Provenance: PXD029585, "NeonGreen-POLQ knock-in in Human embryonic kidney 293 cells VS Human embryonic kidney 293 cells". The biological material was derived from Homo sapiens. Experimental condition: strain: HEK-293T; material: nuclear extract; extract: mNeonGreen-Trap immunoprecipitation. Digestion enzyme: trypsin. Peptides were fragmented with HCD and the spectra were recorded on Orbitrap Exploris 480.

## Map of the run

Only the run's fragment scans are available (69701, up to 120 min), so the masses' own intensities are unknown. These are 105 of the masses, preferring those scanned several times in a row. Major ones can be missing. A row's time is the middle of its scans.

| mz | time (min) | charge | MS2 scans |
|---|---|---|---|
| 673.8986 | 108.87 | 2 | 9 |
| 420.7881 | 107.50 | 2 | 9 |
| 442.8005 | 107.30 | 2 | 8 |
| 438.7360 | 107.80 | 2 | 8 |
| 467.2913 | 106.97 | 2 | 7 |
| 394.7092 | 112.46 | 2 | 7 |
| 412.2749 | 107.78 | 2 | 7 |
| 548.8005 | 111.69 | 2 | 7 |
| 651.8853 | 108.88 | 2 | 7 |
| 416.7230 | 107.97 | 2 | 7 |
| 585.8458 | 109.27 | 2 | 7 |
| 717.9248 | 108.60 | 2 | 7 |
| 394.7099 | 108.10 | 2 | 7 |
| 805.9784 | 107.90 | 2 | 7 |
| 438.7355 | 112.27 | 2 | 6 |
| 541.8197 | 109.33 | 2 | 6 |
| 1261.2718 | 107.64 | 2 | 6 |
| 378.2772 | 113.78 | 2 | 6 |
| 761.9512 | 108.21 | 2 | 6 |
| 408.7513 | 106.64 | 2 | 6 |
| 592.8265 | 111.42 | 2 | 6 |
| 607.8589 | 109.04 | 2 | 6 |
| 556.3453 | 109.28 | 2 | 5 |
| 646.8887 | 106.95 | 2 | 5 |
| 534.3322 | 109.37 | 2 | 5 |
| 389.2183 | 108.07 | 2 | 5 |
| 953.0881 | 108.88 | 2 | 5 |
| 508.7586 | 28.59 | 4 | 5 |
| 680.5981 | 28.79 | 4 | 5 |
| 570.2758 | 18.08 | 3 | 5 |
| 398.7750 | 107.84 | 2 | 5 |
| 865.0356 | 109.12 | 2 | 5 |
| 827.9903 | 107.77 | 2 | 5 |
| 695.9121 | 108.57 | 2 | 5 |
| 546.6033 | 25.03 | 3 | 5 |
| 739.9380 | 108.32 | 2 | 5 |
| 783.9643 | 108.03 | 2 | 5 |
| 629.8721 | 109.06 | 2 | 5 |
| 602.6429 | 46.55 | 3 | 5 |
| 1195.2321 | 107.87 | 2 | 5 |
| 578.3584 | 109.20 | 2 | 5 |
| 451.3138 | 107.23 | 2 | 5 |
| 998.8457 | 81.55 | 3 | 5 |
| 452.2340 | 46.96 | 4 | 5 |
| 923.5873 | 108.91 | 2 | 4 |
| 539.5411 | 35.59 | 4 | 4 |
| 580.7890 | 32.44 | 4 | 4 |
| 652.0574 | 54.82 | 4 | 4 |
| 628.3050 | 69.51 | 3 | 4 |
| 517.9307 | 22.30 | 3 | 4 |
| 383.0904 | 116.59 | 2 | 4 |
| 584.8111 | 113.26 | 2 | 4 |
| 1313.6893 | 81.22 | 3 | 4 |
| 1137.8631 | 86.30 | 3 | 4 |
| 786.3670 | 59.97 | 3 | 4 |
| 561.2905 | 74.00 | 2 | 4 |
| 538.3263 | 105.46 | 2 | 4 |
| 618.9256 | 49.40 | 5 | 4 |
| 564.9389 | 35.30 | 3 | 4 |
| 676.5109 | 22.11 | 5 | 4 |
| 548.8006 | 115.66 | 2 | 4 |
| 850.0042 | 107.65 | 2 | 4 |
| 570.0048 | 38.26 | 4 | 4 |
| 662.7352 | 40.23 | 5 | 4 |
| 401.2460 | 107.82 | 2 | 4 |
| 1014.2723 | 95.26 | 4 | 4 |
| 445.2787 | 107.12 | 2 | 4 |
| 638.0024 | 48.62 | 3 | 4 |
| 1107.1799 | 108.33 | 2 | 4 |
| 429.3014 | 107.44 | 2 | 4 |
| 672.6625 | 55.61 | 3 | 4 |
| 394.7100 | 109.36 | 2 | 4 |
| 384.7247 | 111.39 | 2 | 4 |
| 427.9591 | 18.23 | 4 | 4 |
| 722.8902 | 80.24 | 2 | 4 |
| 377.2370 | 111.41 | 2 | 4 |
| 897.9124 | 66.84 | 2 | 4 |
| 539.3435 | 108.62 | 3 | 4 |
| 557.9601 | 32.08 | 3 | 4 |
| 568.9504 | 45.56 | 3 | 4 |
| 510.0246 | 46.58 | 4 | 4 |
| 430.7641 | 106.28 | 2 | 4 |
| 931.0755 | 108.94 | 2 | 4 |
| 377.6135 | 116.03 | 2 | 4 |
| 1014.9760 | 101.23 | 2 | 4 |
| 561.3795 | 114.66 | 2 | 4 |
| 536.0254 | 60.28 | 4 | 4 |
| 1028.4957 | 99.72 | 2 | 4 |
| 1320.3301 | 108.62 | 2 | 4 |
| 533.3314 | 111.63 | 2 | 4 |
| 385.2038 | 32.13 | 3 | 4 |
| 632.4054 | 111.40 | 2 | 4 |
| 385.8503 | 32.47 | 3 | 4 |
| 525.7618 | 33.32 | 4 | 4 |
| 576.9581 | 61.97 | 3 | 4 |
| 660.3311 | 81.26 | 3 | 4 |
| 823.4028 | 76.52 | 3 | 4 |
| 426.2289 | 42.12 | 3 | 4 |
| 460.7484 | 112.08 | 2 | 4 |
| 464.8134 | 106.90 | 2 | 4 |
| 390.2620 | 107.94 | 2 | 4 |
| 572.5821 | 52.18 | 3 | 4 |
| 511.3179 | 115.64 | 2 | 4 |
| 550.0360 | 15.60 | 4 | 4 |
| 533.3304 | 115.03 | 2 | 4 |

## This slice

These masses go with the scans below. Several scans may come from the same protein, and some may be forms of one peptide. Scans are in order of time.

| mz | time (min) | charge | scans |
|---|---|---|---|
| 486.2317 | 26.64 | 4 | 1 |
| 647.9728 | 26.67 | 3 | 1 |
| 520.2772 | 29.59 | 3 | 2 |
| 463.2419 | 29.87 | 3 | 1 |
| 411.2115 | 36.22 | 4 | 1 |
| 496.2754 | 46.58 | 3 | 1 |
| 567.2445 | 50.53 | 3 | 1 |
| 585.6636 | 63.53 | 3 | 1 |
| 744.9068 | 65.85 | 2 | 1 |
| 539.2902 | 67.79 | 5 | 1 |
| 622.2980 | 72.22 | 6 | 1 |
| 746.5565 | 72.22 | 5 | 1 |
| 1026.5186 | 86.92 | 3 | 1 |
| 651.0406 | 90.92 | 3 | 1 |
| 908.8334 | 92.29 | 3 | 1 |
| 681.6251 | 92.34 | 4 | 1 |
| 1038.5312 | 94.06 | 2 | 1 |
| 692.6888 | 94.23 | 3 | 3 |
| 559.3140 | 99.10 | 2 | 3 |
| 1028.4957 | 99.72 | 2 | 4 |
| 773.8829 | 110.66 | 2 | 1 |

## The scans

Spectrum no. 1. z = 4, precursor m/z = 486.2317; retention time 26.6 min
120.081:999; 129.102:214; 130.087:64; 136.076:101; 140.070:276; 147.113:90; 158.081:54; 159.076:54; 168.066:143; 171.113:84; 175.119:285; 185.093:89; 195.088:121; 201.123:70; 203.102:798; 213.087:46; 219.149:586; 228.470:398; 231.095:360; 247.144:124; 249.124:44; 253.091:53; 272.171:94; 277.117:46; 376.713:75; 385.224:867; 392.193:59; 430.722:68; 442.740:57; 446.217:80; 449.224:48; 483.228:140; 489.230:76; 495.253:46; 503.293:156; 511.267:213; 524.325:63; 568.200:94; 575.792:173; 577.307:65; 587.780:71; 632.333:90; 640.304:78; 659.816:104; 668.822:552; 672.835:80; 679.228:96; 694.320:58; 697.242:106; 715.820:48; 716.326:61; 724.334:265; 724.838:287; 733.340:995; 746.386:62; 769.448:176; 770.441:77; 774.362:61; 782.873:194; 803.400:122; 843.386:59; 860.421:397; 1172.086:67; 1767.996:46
Top candidate: TEFVEGEEHDHRITSR, 99%
Assigned peaks:
175.119 y1+
769.448 y6+
385.224 y6++
442.740 y7++
511.267 y8++
575.792 y9++
640.304 y10++
668.822 y11++
446.217 y11+++
733.340 y12++
489.230 y12+++
782.873 y13++
231.095 b2+
376.713 y6-NH3++
659.816 y11-H2O++
724.334 y12-H2O++
724.838 y12-NH3++
774.362 y13-NH3++
213.087 b2-H2O+
203.102 a2+
219.149 internal-FV-CO
247.144 internal-FV
249.124 internal-EF-CO
253.091 internal-HD
277.117 internal-EF
120.081 immonium F

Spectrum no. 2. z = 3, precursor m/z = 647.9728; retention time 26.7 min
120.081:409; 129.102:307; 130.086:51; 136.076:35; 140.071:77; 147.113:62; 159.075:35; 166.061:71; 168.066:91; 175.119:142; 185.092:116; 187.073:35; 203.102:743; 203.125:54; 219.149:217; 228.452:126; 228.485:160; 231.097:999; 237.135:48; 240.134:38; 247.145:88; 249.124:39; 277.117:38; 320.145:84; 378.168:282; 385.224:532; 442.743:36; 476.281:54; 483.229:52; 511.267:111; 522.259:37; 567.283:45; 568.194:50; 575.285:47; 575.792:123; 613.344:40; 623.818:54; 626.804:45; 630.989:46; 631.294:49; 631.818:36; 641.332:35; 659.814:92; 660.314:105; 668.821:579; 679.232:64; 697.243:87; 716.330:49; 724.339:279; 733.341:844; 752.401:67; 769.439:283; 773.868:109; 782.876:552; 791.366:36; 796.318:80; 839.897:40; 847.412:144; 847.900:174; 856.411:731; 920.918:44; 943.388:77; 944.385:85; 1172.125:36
Same neutral mass as scan 1, in a different charge state and at about the same time. Shared peaks include scan 1's y6+, y6++, y7++, y8++, y9++, y11++, y12++ and y13++.
Top candidate: TEFVEGEEHDHRITSR, 99%
Assigned peaks:
175.119 y1+
476.281 y4+
769.439 y6+
385.224 y6++
442.743 y7++
511.267 y8++
575.792 y9++
668.821 y11++
733.341 y12++
782.876 y13++
856.411 y14++
231.097 b2+
378.168 b3+
659.814 y11-H2O++
660.314 y11-NH3++
724.339 y12-H2O++
773.868 y13-H2O++
847.412 y14-H2O++
847.900 y14-NH3++
203.102 a2+
159.075 internal-EG-CO
187.073 internal-EG
219.149 internal-FV-CO
247.145 internal-FV
249.124 internal-EF-CO
277.117 internal-EF
120.081 immonium F

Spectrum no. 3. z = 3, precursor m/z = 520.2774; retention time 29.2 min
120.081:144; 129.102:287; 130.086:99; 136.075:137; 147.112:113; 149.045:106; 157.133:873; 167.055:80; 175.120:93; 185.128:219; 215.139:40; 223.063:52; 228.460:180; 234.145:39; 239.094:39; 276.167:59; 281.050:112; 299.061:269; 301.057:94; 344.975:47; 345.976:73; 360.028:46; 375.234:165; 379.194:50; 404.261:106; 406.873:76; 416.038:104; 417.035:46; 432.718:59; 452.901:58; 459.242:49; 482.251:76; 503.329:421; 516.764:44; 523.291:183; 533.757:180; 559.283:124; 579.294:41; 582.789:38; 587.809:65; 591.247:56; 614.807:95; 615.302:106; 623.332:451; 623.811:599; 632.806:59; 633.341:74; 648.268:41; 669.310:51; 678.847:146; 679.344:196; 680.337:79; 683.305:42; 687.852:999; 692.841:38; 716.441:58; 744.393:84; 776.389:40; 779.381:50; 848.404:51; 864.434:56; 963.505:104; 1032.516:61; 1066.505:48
Top candidate: ALEAELREESQRK, 99%
Assigned peaks:
147.112 y1+
776.389 y6+
523.291 y8++
587.809 y9++
623.332 y10++
687.852 y11++
744.393 y12++
185.128 b2+
129.102 y1-H2O+
130.086 y1-NH3+
579.294 y9-NH3++
678.847 y11-H2O++
679.344 y11-NH3++
157.133 a2+

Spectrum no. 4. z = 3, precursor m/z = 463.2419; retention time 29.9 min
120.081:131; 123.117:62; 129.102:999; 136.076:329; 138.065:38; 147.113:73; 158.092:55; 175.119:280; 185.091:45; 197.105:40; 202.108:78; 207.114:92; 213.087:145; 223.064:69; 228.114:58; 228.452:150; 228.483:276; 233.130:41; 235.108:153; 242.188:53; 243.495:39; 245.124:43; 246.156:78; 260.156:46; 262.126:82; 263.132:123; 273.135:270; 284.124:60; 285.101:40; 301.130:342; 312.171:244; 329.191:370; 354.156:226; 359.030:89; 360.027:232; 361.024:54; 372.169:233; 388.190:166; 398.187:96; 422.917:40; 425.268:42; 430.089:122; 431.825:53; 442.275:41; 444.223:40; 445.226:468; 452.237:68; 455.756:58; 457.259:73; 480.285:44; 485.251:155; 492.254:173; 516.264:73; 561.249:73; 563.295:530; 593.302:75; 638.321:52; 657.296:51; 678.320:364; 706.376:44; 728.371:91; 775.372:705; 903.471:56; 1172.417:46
Top candidate: HYALKPDAYPGR, 99%
Assigned peaks:
175.119 y1+
329.191 y3+
492.254 y4+
563.295 y5+
678.320 y6+
775.372 y7+
388.190 y7++
903.471 y8+
452.237 y8++
301.130 b2+
372.169 b3+
485.251 b4+
158.092 y1-NH3+
312.171 y3-NH3+
354.156 b3-H2O+
273.135 a2+
457.259 a4+
185.091 internal-PD-CO
207.114 internal-YA-CO
213.087 internal-PD
235.108 internal-YA
242.188 internal-LK
284.124 internal-PDA
136.076 immonium Y

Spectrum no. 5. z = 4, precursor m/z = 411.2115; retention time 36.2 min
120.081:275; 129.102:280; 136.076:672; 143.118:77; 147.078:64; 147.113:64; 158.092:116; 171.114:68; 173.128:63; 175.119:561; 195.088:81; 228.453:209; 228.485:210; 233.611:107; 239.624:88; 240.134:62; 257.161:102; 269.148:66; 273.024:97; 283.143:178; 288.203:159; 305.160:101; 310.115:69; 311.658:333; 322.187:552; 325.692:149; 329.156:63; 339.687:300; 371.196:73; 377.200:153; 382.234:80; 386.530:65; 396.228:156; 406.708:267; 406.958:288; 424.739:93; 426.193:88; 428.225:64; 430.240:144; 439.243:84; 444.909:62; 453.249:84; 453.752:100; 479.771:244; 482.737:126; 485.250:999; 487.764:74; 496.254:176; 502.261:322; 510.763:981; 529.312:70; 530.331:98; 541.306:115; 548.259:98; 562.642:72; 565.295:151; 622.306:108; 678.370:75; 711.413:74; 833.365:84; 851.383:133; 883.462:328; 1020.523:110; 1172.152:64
Top candidate: HGDRVILGGDHYFR, 99%
Assigned peaks:
175.119 y1+
322.187 y2+
485.250 y3+
622.306 y4+
311.658 y4++
851.383 y7+
426.193 y7++
482.737 y8++
444.909 y11+++
502.261 y13+++
195.088 b2+
310.115 b3+
233.611 b4++
283.143 b5++
678.370 b6+
339.687 b6++
396.228 b7++
424.739 b8++
453.249 b9++
1020.523 b10+
510.763 b10++
386.530 b11+++
158.092 y1-NH3+
305.160 y2-NH3+
833.365 y7-H2O+
548.259 b5-NH3+
406.708 precursor-H2O++++
406.958 precursor-NH3++++
143.118 internal-LG-CO
171.114 internal-LG
329.156 internal-GDR
428.225 internal-GDRV
120.081 immonium F
136.076 immonium Y

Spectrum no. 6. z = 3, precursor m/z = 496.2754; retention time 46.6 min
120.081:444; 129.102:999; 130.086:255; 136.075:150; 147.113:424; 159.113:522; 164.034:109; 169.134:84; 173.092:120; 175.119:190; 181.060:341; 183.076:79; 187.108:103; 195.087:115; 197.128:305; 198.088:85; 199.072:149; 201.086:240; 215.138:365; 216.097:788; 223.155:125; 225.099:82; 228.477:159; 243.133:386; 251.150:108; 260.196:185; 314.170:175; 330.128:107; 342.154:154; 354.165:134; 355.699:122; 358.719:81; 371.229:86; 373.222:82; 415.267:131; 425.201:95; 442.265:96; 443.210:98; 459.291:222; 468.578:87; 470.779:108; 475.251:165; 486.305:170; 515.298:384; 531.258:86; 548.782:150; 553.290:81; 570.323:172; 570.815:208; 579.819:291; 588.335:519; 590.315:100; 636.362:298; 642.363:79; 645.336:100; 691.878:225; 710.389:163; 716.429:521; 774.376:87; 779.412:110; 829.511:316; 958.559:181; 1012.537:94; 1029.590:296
Top candidate: SQLEAEIKEAQLK, 99%
Assigned peaks:
147.113 y1+
260.196 y2+
459.291 y4+
588.335 y5+
716.429 y6+
358.719 y6++
829.511 y7+
958.559 y8+
1029.590 y9+
515.298 y9++
579.819 y10++
636.362 y11++
216.097 b2+
129.102 y1-H2O+
130.086 y1-NH3+
371.229 y3-NH3+
442.265 y4-NH3+
570.323 y5-H2O+
470.779 y8-H2O++
570.815 y10-H2O++
691.878 y12-NH3++
198.088 b2-H2O+
199.072 b2-NH3+
173.092 internal-EA-CO
183.076 internal-EA-H2O
201.086 internal-EA
215.138 internal-LE-CO
243.133 internal-LE
314.170 internal-LEA
330.128 internal-EAE
443.210 internal-LEAE

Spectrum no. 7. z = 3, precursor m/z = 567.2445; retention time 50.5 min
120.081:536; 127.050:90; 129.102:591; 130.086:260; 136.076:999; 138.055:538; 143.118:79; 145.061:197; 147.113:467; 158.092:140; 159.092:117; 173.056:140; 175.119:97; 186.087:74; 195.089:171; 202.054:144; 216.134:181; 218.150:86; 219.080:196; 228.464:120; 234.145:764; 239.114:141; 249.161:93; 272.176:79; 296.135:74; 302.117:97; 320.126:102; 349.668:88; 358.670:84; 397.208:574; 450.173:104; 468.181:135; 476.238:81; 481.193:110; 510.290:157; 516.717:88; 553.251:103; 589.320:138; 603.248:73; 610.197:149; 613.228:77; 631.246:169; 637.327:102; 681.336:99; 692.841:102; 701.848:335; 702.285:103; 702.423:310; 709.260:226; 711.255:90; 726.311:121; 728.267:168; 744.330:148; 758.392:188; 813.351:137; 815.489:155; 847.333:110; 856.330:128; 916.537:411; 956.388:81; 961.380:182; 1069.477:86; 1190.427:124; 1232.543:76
Top candidate: not identified
Several fragments fit a peptide of similar m/z: AM(+15.99)TILLEEAK [z=2] - y1+ 147.113, y2+ 218.150, b2+ 219.080, b3+ 320.126, y4+ 476.238, y5+ 589.320, y7+ 815.489, y8+ 916.537

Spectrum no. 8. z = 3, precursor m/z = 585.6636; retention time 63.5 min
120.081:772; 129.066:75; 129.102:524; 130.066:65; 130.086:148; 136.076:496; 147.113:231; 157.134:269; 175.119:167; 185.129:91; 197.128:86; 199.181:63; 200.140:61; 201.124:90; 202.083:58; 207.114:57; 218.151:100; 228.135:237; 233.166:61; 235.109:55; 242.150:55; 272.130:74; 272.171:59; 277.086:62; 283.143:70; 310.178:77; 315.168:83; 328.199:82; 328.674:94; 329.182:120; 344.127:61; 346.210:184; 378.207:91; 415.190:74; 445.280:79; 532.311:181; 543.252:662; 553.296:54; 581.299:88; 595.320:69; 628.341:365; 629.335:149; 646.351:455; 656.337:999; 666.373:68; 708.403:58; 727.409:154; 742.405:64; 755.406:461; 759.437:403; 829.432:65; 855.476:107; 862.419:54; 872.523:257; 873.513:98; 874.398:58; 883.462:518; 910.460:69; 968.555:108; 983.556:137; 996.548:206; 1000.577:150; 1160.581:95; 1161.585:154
Top candidate: REEQIVQLLNSVQAK, 99%
Assigned peaks:
147.113 y1+
218.151 y2+
346.210 y3+
445.280 y4+
532.311 y5+
646.351 y6+
759.437 y7+
872.523 y8+
1000.577 y9+
415.190 b3+
543.252 b4+
272.130 b4++
656.337 b5+
328.674 b5++
755.406 b6+
378.207 b6++
883.462 b7+
996.548 b8+
129.102 y1-H2O+
130.086 y1-NH3+
200.140 y2-H2O+
201.124 y2-NH3+
328.199 y3-H2O+
329.182 y3-NH3+
628.341 y6-H2O+
629.335 y6-NH3+
315.168 y6-NH3++
742.405 y7-NH3+
983.556 y9-NH3+
727.409 a6+
968.555 a8+
202.083 internal-NS
228.135 internal-VQ
242.150 internal-QI

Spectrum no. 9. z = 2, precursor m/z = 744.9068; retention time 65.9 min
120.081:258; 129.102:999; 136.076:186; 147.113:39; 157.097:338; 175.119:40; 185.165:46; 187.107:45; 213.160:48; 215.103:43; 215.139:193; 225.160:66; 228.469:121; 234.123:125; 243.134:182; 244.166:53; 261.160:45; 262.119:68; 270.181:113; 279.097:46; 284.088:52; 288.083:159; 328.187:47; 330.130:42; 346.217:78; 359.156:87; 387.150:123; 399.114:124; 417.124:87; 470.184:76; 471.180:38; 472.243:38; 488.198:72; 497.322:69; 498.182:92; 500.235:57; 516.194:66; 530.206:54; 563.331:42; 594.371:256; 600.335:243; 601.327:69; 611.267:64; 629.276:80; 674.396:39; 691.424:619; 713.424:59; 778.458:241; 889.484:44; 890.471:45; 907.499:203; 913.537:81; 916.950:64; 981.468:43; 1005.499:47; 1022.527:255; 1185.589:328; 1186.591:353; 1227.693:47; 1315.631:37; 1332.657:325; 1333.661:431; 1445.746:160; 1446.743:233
Top candidate: NFGGTVSIIPVGEAK, 90%
Assigned peaks:
147.113 y1+
600.335 y6+
713.424 y7+
913.537 y9+
1227.693 y13+
262.119 b2+
889.484 b9+
129.102 y1-H2O+
234.123 a2+
120.081 immonium F
Probable co-eluting peptide: GVLEGDDVLFYDESPPPRPK [z=3] - b2+ 157.097, y2+ 244.166, b3+ 270.181, y4+ 497.322, y5+ 594.371, y6+ 691.424, y7+ 778.458, y8+ 907.499, y9+ 1022.527, y10+ 1185.589, y11+ 1332.657, y12+ 1445.746

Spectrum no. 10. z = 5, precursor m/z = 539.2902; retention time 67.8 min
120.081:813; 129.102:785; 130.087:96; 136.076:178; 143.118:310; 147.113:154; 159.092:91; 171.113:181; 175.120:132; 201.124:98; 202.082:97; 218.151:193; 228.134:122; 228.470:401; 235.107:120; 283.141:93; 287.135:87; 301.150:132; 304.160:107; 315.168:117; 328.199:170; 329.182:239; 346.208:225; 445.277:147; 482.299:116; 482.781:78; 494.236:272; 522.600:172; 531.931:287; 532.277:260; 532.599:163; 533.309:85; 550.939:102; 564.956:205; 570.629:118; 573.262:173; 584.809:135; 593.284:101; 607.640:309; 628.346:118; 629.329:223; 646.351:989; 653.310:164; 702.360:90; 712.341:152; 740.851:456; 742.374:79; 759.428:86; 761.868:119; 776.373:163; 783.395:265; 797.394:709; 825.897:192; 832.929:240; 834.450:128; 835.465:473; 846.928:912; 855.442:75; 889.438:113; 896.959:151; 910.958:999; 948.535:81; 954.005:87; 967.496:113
Compared with scan 8, this peptide measures about 937.45 Da heavier. Recurring here: that scan's y1+, y2+, y3+, y4+, y6+ and y7+. Moved by the same mass, divided by the ion's charge: scan 8's b4++ to 740.851 (b12++ here), b5++ to 797.394 (b13++ here), b6++ to 846.928 (b14++ here).
Top candidate: AVVHMDERREEQIVQLLNSVQAK, 99%
Assigned peaks:
147.113 y1+
218.151 y2+
346.208 y3+
445.277 y4+
646.351 y6+
759.428 y7+
171.113 b2+
653.310 b6+
740.851 b12++
494.236 b12+++
797.394 b13++
531.931 b13+++
846.928 b14++
564.956 b14+++
910.958 b15++
607.640 b15+++
967.496 b16++
129.102 y1-H2O+
130.087 y1-NH3+
201.124 y2-NH3+
328.199 y3-H2O+
329.182 y3-NH3+
628.346 y6-H2O+
629.329 y6-NH3+
315.168 y6-NH3++
143.118 a2+
202.082 internal-NS
228.134 internal-VQ
283.141 internal-NSV-H2O
301.150 internal-NSV

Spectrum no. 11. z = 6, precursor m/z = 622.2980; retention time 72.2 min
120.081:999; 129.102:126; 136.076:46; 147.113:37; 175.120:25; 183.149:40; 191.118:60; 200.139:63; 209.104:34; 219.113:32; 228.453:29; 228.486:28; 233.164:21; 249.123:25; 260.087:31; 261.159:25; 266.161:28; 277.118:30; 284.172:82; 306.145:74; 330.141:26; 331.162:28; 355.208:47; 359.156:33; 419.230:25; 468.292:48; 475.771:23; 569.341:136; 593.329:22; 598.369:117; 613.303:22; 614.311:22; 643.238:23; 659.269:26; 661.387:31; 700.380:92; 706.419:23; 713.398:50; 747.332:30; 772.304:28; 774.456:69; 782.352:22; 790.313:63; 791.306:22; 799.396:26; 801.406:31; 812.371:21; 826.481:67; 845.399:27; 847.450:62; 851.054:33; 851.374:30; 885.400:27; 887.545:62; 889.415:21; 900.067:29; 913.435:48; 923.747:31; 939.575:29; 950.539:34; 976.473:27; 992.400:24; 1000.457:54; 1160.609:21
Top candidate: FADTHSMPLFETSAKNPNDNDHVEAIFMTLAHK, 90%
Assigned peaks:
147.113 y1+
284.172 y2+
355.208 y3+
468.292 y4+
569.341 y5+
700.380 y6+
847.450 y7+
1160.609 y10+
976.473 y17++
219.113 b2+
330.141 b6++
790.313 b7+
1000.457 b9+
889.415 b16++
900.067 b24+++
923.747 b25+++
129.102 y1-H2O+
266.161 y2-H2O+
772.304 b7-H2O+
191.118 a2+
306.145 a3+
200.139 internal-AK
209.104 internal-AH
233.164 internal-LF-CO
249.123 internal-FE-CO
261.159 internal-LF
277.118 internal-FE
120.081 immonium F

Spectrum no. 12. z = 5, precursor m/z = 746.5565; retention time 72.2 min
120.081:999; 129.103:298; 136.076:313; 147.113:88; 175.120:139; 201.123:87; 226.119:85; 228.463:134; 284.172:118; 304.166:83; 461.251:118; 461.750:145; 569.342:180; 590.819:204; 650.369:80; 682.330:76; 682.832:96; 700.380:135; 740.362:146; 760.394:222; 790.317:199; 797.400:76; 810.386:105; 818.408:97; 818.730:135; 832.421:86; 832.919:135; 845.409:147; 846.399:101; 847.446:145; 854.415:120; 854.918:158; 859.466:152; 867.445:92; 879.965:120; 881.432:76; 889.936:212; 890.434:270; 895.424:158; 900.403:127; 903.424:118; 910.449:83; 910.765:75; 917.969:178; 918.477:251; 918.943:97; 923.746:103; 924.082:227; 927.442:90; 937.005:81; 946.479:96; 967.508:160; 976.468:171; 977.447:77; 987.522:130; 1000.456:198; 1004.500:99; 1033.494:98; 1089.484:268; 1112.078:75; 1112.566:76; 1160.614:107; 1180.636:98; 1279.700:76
The same neutral mass as scan 11, at another charge and at about the same time. Shared peaks include that scan's b25+++, y1+, y2+, y5+, y6+, y7+, y10+ and y17++.
Top candidate: FADTHSMPLFETSAKNPNDNDHVEAIFMTLAHK, 90%
Assigned peaks:
147.113 y1+
284.172 y2+
569.342 y5+
700.380 y6+
847.446 y7+
1160.614 y10+
976.468 y17++
1033.494 y18++
818.408 y22+++
910.449 y24+++
790.317 b7+
1000.456 b9+
923.746 b25+++
129.103 y1-H2O+
918.943 y16-H2O++
120.081 immonium F
924.082 b25+++ iso1

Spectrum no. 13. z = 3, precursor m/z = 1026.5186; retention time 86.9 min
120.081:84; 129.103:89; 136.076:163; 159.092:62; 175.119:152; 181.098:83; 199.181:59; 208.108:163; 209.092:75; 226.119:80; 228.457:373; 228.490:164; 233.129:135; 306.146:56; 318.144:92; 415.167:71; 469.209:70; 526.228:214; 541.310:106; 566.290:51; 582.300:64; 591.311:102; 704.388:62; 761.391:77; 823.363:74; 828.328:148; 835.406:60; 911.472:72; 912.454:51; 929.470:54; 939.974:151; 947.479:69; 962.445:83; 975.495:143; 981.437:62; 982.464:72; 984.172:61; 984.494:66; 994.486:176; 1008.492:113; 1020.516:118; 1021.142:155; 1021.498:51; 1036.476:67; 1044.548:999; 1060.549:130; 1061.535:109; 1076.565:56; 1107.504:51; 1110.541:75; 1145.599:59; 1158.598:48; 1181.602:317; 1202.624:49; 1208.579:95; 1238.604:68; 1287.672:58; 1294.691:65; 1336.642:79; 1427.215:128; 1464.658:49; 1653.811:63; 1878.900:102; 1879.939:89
Top candidate: QPPYGMNGLGLAGPAMDLLHPSVGYPATPR, 99%
Assigned peaks:
175.119 y1+
541.310 y5+
761.391 y7+
947.479 y9+
1044.548 y10+
1181.602 y11+
591.311 y11++
1294.691 y12+
704.388 y13++
911.472 y17++
939.974 y18++
975.495 y19++
1060.549 y21++
1145.599 y23++
1202.624 y24++
226.119 b2+
929.470 y9-H2O+
582.300 y11-H2O++
208.108 b2-H2O+
209.092 b2-NH3+
306.146 b3-NH3+
469.209 b4-NH3+
526.228 b5-NH3+
828.328 b8-NH3+
1110.541 b11-H2O+
1238.604 b13-H2O+
1336.642 b14-NH3+
1878.900 b19-H2O+
1008.492 b20-H2O++
1020.516 precursor-H2O+++
318.144 internal-PYG
415.167 internal-PAMD
136.076 immonium Y

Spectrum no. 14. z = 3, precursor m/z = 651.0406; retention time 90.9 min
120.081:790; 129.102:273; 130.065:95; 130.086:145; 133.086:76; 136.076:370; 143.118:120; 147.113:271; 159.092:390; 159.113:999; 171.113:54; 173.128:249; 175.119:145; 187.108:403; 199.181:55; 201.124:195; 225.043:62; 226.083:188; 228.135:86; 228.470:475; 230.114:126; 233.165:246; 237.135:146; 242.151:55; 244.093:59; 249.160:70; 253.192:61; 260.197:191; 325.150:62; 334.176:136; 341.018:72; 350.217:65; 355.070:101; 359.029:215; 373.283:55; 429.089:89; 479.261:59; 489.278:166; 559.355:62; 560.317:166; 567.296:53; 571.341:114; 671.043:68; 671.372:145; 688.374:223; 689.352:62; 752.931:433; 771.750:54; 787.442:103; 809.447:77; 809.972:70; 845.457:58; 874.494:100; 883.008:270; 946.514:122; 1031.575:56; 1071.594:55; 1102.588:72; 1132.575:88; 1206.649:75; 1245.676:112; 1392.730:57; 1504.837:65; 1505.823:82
Top candidate: SVFIPYRESVLTWLLK, 90%
Assigned peaks:
147.113 y1+
260.197 y2+
373.283 y3+
559.355 y4+
1504.837 y12+
752.931 y12++
883.008 y14++
187.108 b2+
334.176 b3+
129.102 y1-H2O+
130.086 y1-NH3+
874.494 y14-NH3++
688.374 b12-NH3++
159.113 a2+
120.081 immonium F
136.076 immonium Y
159.092 immonium W

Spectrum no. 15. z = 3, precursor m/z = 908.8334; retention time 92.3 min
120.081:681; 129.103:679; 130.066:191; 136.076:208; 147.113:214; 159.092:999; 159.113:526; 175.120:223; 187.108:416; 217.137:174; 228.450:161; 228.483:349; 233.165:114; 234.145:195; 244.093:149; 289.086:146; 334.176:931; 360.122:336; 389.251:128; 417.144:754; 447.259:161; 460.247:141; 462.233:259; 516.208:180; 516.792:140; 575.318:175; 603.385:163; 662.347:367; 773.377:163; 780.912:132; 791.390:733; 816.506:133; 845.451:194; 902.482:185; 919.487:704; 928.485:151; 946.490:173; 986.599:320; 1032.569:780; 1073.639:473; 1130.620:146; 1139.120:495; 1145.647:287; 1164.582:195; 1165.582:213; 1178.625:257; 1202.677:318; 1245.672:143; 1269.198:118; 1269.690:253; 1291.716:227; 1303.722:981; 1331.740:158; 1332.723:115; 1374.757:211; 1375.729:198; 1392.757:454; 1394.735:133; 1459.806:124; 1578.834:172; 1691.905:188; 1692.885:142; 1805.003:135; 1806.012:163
Top candidate: SVFIPYRESVLTWLLKESLGGNSK picked at isotope +1, 99%
Assigned peaks:
147.113 y1+
234.145 y2+
462.233 y5+
575.318 y6+
662.347 y7+
791.390 y8+
919.487 y9+
460.247 y9++
1032.569 y10+
516.792 y10++
1145.647 y11+
1331.740 y12+
1139.120 y20++
1269.198 y22++
187.108 b2+
334.176 b3+
447.259 b4+
1178.625 b10+
1291.716 b11+
1392.757 b12+
1578.834 b13+
1691.905 b14+
1805.003 b15+
1245.672 b22++
129.103 y1-H2O+
773.377 y8-H2O+
1374.757 b12-H2O+
1375.729 b12-NH3+
780.912 b13-H2O++
159.113 a2+
120.081 immonium F
136.076 immonium Y
159.092 immonium W
1269.690 y22++ iso1
1806.012 b15+ iso1

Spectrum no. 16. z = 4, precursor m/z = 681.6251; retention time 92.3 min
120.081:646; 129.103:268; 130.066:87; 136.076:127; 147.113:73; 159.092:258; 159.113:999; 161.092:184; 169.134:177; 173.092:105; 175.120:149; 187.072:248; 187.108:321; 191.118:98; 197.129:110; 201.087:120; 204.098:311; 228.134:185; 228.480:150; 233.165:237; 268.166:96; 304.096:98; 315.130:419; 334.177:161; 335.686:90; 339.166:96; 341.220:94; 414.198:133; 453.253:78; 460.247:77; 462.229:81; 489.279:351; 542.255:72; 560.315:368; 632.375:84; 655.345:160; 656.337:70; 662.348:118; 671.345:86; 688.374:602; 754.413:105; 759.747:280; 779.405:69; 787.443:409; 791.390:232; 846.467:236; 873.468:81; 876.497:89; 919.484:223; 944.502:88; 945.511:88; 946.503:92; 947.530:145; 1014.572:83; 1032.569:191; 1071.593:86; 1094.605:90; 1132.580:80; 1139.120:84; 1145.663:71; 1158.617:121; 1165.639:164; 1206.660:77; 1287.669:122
Compared with scan 14, this peptide measures about 772.37 Da heavier. The peaks in common include that scan's b2+, b3+ and y1+. Moved by the same mass, divided by the ion's charge: that scan's y2+ to 1032.569 (y10+ here), y3+ to 1145.663 (y11+ here), y12++ to 1139.120 (y20++ here).
Top candidate: SVFIPYRESVLTWLLKESLGGNSK, 90%
Assigned peaks:
147.113 y1+
462.229 y5+
662.348 y7+
791.390 y8+
919.484 y9+
460.247 y9++
1032.569 y10+
1145.663 y11+
1139.120 y20++
759.747 y20+++
187.108 b2+
334.177 b3+
846.467 b14++
129.103 y1-H2O+
688.374 b12-NH3++
159.113 a2+
228.134 internal-LGG
120.081 immonium F
136.076 immonium Y
159.092 immonium W

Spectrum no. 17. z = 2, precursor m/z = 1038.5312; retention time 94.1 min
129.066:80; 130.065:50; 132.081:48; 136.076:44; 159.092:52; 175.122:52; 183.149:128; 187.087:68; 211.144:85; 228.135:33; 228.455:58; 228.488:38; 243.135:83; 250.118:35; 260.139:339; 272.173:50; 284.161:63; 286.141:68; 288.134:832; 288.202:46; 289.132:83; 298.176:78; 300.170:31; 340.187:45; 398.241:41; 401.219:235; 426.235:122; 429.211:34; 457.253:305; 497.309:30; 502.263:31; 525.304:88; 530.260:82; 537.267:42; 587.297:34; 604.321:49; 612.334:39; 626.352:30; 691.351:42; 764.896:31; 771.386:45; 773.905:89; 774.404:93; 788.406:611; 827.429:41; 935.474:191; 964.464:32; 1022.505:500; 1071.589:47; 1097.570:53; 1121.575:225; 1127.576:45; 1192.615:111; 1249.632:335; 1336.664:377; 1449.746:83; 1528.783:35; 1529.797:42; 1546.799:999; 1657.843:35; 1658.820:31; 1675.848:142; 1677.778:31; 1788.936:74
Top candidate: TWLEPLSGAVSFPSFPAGGR, 99%
Assigned peaks:
175.122 y1+
457.253 y5+
604.321 y6+
691.351 y7+
788.406 y8+
935.474 y9+
1022.505 y10+
1121.575 y11+
1192.615 y12+
1249.632 y13+
1336.664 y14+
1449.746 y15+
1546.799 y16+
773.905 y16++
1675.848 y17+
1788.936 y18+
288.134 b2+
401.219 b3+
530.260 b4+
827.429 b7+
587.297 y6-NH3+
771.386 y8-NH3+
1528.783 y16-H2O+
764.896 y16-H2O++
1657.843 y17-H2O+
1658.820 y17-NH3+
260.139 a2+
502.263 a4+
129.066 internal-GA
183.149 internal-PL-CO
211.144 internal-PL
228.135 internal-GAV
243.135 internal-LE
298.176 internal-PLS
300.170 internal-WL
340.187 internal-LEP
426.235 internal-PLSGA
429.211 internal-WLE
525.304 internal-PLSGAV
159.092 immonium W
774.404 y16++ iso1
1529.797 y16-H2O+ iso1

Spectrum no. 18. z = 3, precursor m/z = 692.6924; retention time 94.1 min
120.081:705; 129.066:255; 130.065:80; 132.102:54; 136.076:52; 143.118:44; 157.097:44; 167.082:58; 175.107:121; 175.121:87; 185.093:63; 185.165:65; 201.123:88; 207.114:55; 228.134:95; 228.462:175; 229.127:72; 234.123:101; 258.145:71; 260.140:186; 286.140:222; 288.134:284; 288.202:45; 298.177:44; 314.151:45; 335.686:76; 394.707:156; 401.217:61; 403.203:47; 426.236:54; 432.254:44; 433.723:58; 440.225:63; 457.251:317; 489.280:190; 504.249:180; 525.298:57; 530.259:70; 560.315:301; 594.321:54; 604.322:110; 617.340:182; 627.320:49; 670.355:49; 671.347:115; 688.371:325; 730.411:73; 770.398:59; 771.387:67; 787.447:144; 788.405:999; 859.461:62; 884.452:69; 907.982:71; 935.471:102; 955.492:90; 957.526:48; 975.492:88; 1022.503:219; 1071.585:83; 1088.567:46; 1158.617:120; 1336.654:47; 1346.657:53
The same neutral mass as scan 17, at another charge and at about the same time. Recurring here: scan 17's b4+, y1+, y5+, y6+, y8+, y9+, y10+ and y14+.
Top candidate: TWLEPLSGAVSFPSFPAGGR, 99%
Assigned peaks:
175.121 y1+
457.251 y5+
229.127 y5++
604.322 y6+
788.405 y8+
394.707 y8++
935.471 y9+
1022.503 y10+
1336.654 y14+
288.134 b2+
401.217 b3+
530.259 b4+
627.320 b5+
884.452 b8+
955.492 b9+
440.225 y5-NH3+
770.398 y8-H2O+
771.387 y8-NH3+
260.140 a2+
129.066 internal-GA
157.097 internal-PS-CO
167.082 internal-PS-H2O
185.093 internal-PS
201.123 internal-LS
228.134 internal-GAV
258.145 internal-LSG
298.177 internal-PLS
426.236 internal-PLSGA
120.081 immonium F

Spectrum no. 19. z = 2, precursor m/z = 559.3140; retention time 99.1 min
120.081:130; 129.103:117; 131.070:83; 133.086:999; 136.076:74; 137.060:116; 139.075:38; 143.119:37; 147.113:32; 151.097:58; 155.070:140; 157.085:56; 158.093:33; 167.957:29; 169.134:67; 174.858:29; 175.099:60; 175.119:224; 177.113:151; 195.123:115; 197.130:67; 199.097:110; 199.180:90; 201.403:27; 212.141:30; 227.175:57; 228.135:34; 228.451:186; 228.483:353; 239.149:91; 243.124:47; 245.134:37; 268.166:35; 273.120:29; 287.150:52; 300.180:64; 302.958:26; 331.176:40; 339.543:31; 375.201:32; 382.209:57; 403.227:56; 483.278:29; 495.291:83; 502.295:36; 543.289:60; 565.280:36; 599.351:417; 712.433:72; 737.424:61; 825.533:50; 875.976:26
Top candidate: unidentified
Several fragments fit a peptide of similar m/z: ILEPGLNILIPVLDR [z=3] - y1+ 175.119, b2+ 227.175, y3+ 403.227, y4+ 502.295, y5+ 599.351, y6+ 712.433, b7+ 737.424

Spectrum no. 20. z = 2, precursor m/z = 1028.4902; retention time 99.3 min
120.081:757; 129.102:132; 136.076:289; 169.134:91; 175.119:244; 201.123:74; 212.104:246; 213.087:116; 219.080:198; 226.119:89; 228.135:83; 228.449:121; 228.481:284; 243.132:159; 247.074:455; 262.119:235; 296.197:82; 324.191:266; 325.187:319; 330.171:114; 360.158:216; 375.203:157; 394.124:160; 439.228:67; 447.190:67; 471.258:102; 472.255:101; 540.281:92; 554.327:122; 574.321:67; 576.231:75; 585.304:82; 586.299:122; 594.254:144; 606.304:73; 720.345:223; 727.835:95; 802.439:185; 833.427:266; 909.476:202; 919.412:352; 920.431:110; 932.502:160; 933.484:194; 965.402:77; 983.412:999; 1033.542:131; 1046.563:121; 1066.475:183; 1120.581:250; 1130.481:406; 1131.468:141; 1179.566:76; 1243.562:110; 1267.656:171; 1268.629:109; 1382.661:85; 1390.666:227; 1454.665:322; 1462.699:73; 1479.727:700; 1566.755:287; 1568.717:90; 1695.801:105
Top candidate: no peptide assigned

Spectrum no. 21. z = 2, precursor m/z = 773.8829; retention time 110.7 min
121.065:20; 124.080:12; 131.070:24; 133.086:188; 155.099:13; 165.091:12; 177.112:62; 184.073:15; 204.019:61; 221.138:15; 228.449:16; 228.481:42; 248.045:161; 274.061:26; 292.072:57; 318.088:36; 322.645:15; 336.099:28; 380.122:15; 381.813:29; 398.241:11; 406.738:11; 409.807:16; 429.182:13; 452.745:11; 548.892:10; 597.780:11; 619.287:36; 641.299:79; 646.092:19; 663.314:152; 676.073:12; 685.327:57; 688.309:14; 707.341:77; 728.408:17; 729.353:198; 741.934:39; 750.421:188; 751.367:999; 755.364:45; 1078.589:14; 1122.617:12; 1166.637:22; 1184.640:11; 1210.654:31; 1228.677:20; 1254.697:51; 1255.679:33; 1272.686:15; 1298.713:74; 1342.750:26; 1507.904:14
Top candidate: no confident match

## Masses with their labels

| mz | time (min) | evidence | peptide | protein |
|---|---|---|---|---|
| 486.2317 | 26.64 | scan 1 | TEFVEGEEHDHRITSR | KIF14 |
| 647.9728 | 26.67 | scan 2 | TEFVEGEEHDHRITSR | KIF14 |
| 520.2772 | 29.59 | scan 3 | ALEAELREESQRK | KIF14 |
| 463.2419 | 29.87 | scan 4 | HYALKPDAYPGR | HOXC9 |
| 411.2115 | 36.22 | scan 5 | HGDRVILGGDHYFR | KIF14 |
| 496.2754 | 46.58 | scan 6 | SQLEAEIKEAQLK | KIF14 |
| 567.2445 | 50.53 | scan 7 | not assigned | - |
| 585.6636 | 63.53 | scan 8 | REEQIVQLLNSVQAK | DHX36 |
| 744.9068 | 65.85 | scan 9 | NFGGTVSIIPVGEAK | KIF14 |
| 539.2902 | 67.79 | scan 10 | AVVHMDERREEQIVQLLNSVQAK | DHX36 |
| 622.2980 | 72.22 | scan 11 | FADTHSMPLFETSAKNPNDNDHVEAIFMTLAHK | RAB33B |
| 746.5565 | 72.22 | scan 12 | FADTHSMPLFETSAKNPNDNDHVEAIFMTLAHK | RAB33B |
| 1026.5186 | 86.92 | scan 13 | QPPYGMNGLGLAGPAMDLLHPSVGYPATPR | OTX1 |
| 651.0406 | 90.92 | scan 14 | SVFIPYRESVLTWLLK | KIF14 |
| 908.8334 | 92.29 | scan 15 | SVFIPYRESVLTWLLKESLGGNSK picked at isotope +1 | KIF14 |
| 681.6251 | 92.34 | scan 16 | SVFIPYRESVLTWLLKESLGGNSK | KIF14 |
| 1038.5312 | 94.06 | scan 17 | TWLEPLSGAVSFPSFPAGGR | HOXC9 |
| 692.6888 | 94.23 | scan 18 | TWLEPLSGAVSFPSFPAGGR | HOXC9 |
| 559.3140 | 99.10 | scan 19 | not assigned | - |
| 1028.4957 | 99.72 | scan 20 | not assigned | - |
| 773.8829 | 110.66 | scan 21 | not assigned | - |

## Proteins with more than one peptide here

- Scans 1, 2, 3, 5, 6, 9, 14, 15 and 16: 7 peptides of Kinesin-like protein KIF14 (KIF14, Q15058). These scans cover residues 583-598, 648-671, 854-868, 884-897, 937-949 and 982-994 of its 1648 residues.
- Scans 4, 17 and 18: 2 peptides of Homeobox protein Hox-C9 (HOXC9, P31274). These scans cover residues 95-126 of its 260 residues.
- Scans 8 and 10: 2 peptides of ATP-dependent DNA/RNA helicase DHX36 (DHX36, Q9H2U1). These scans cover residues 83-105 of its 1008 residues.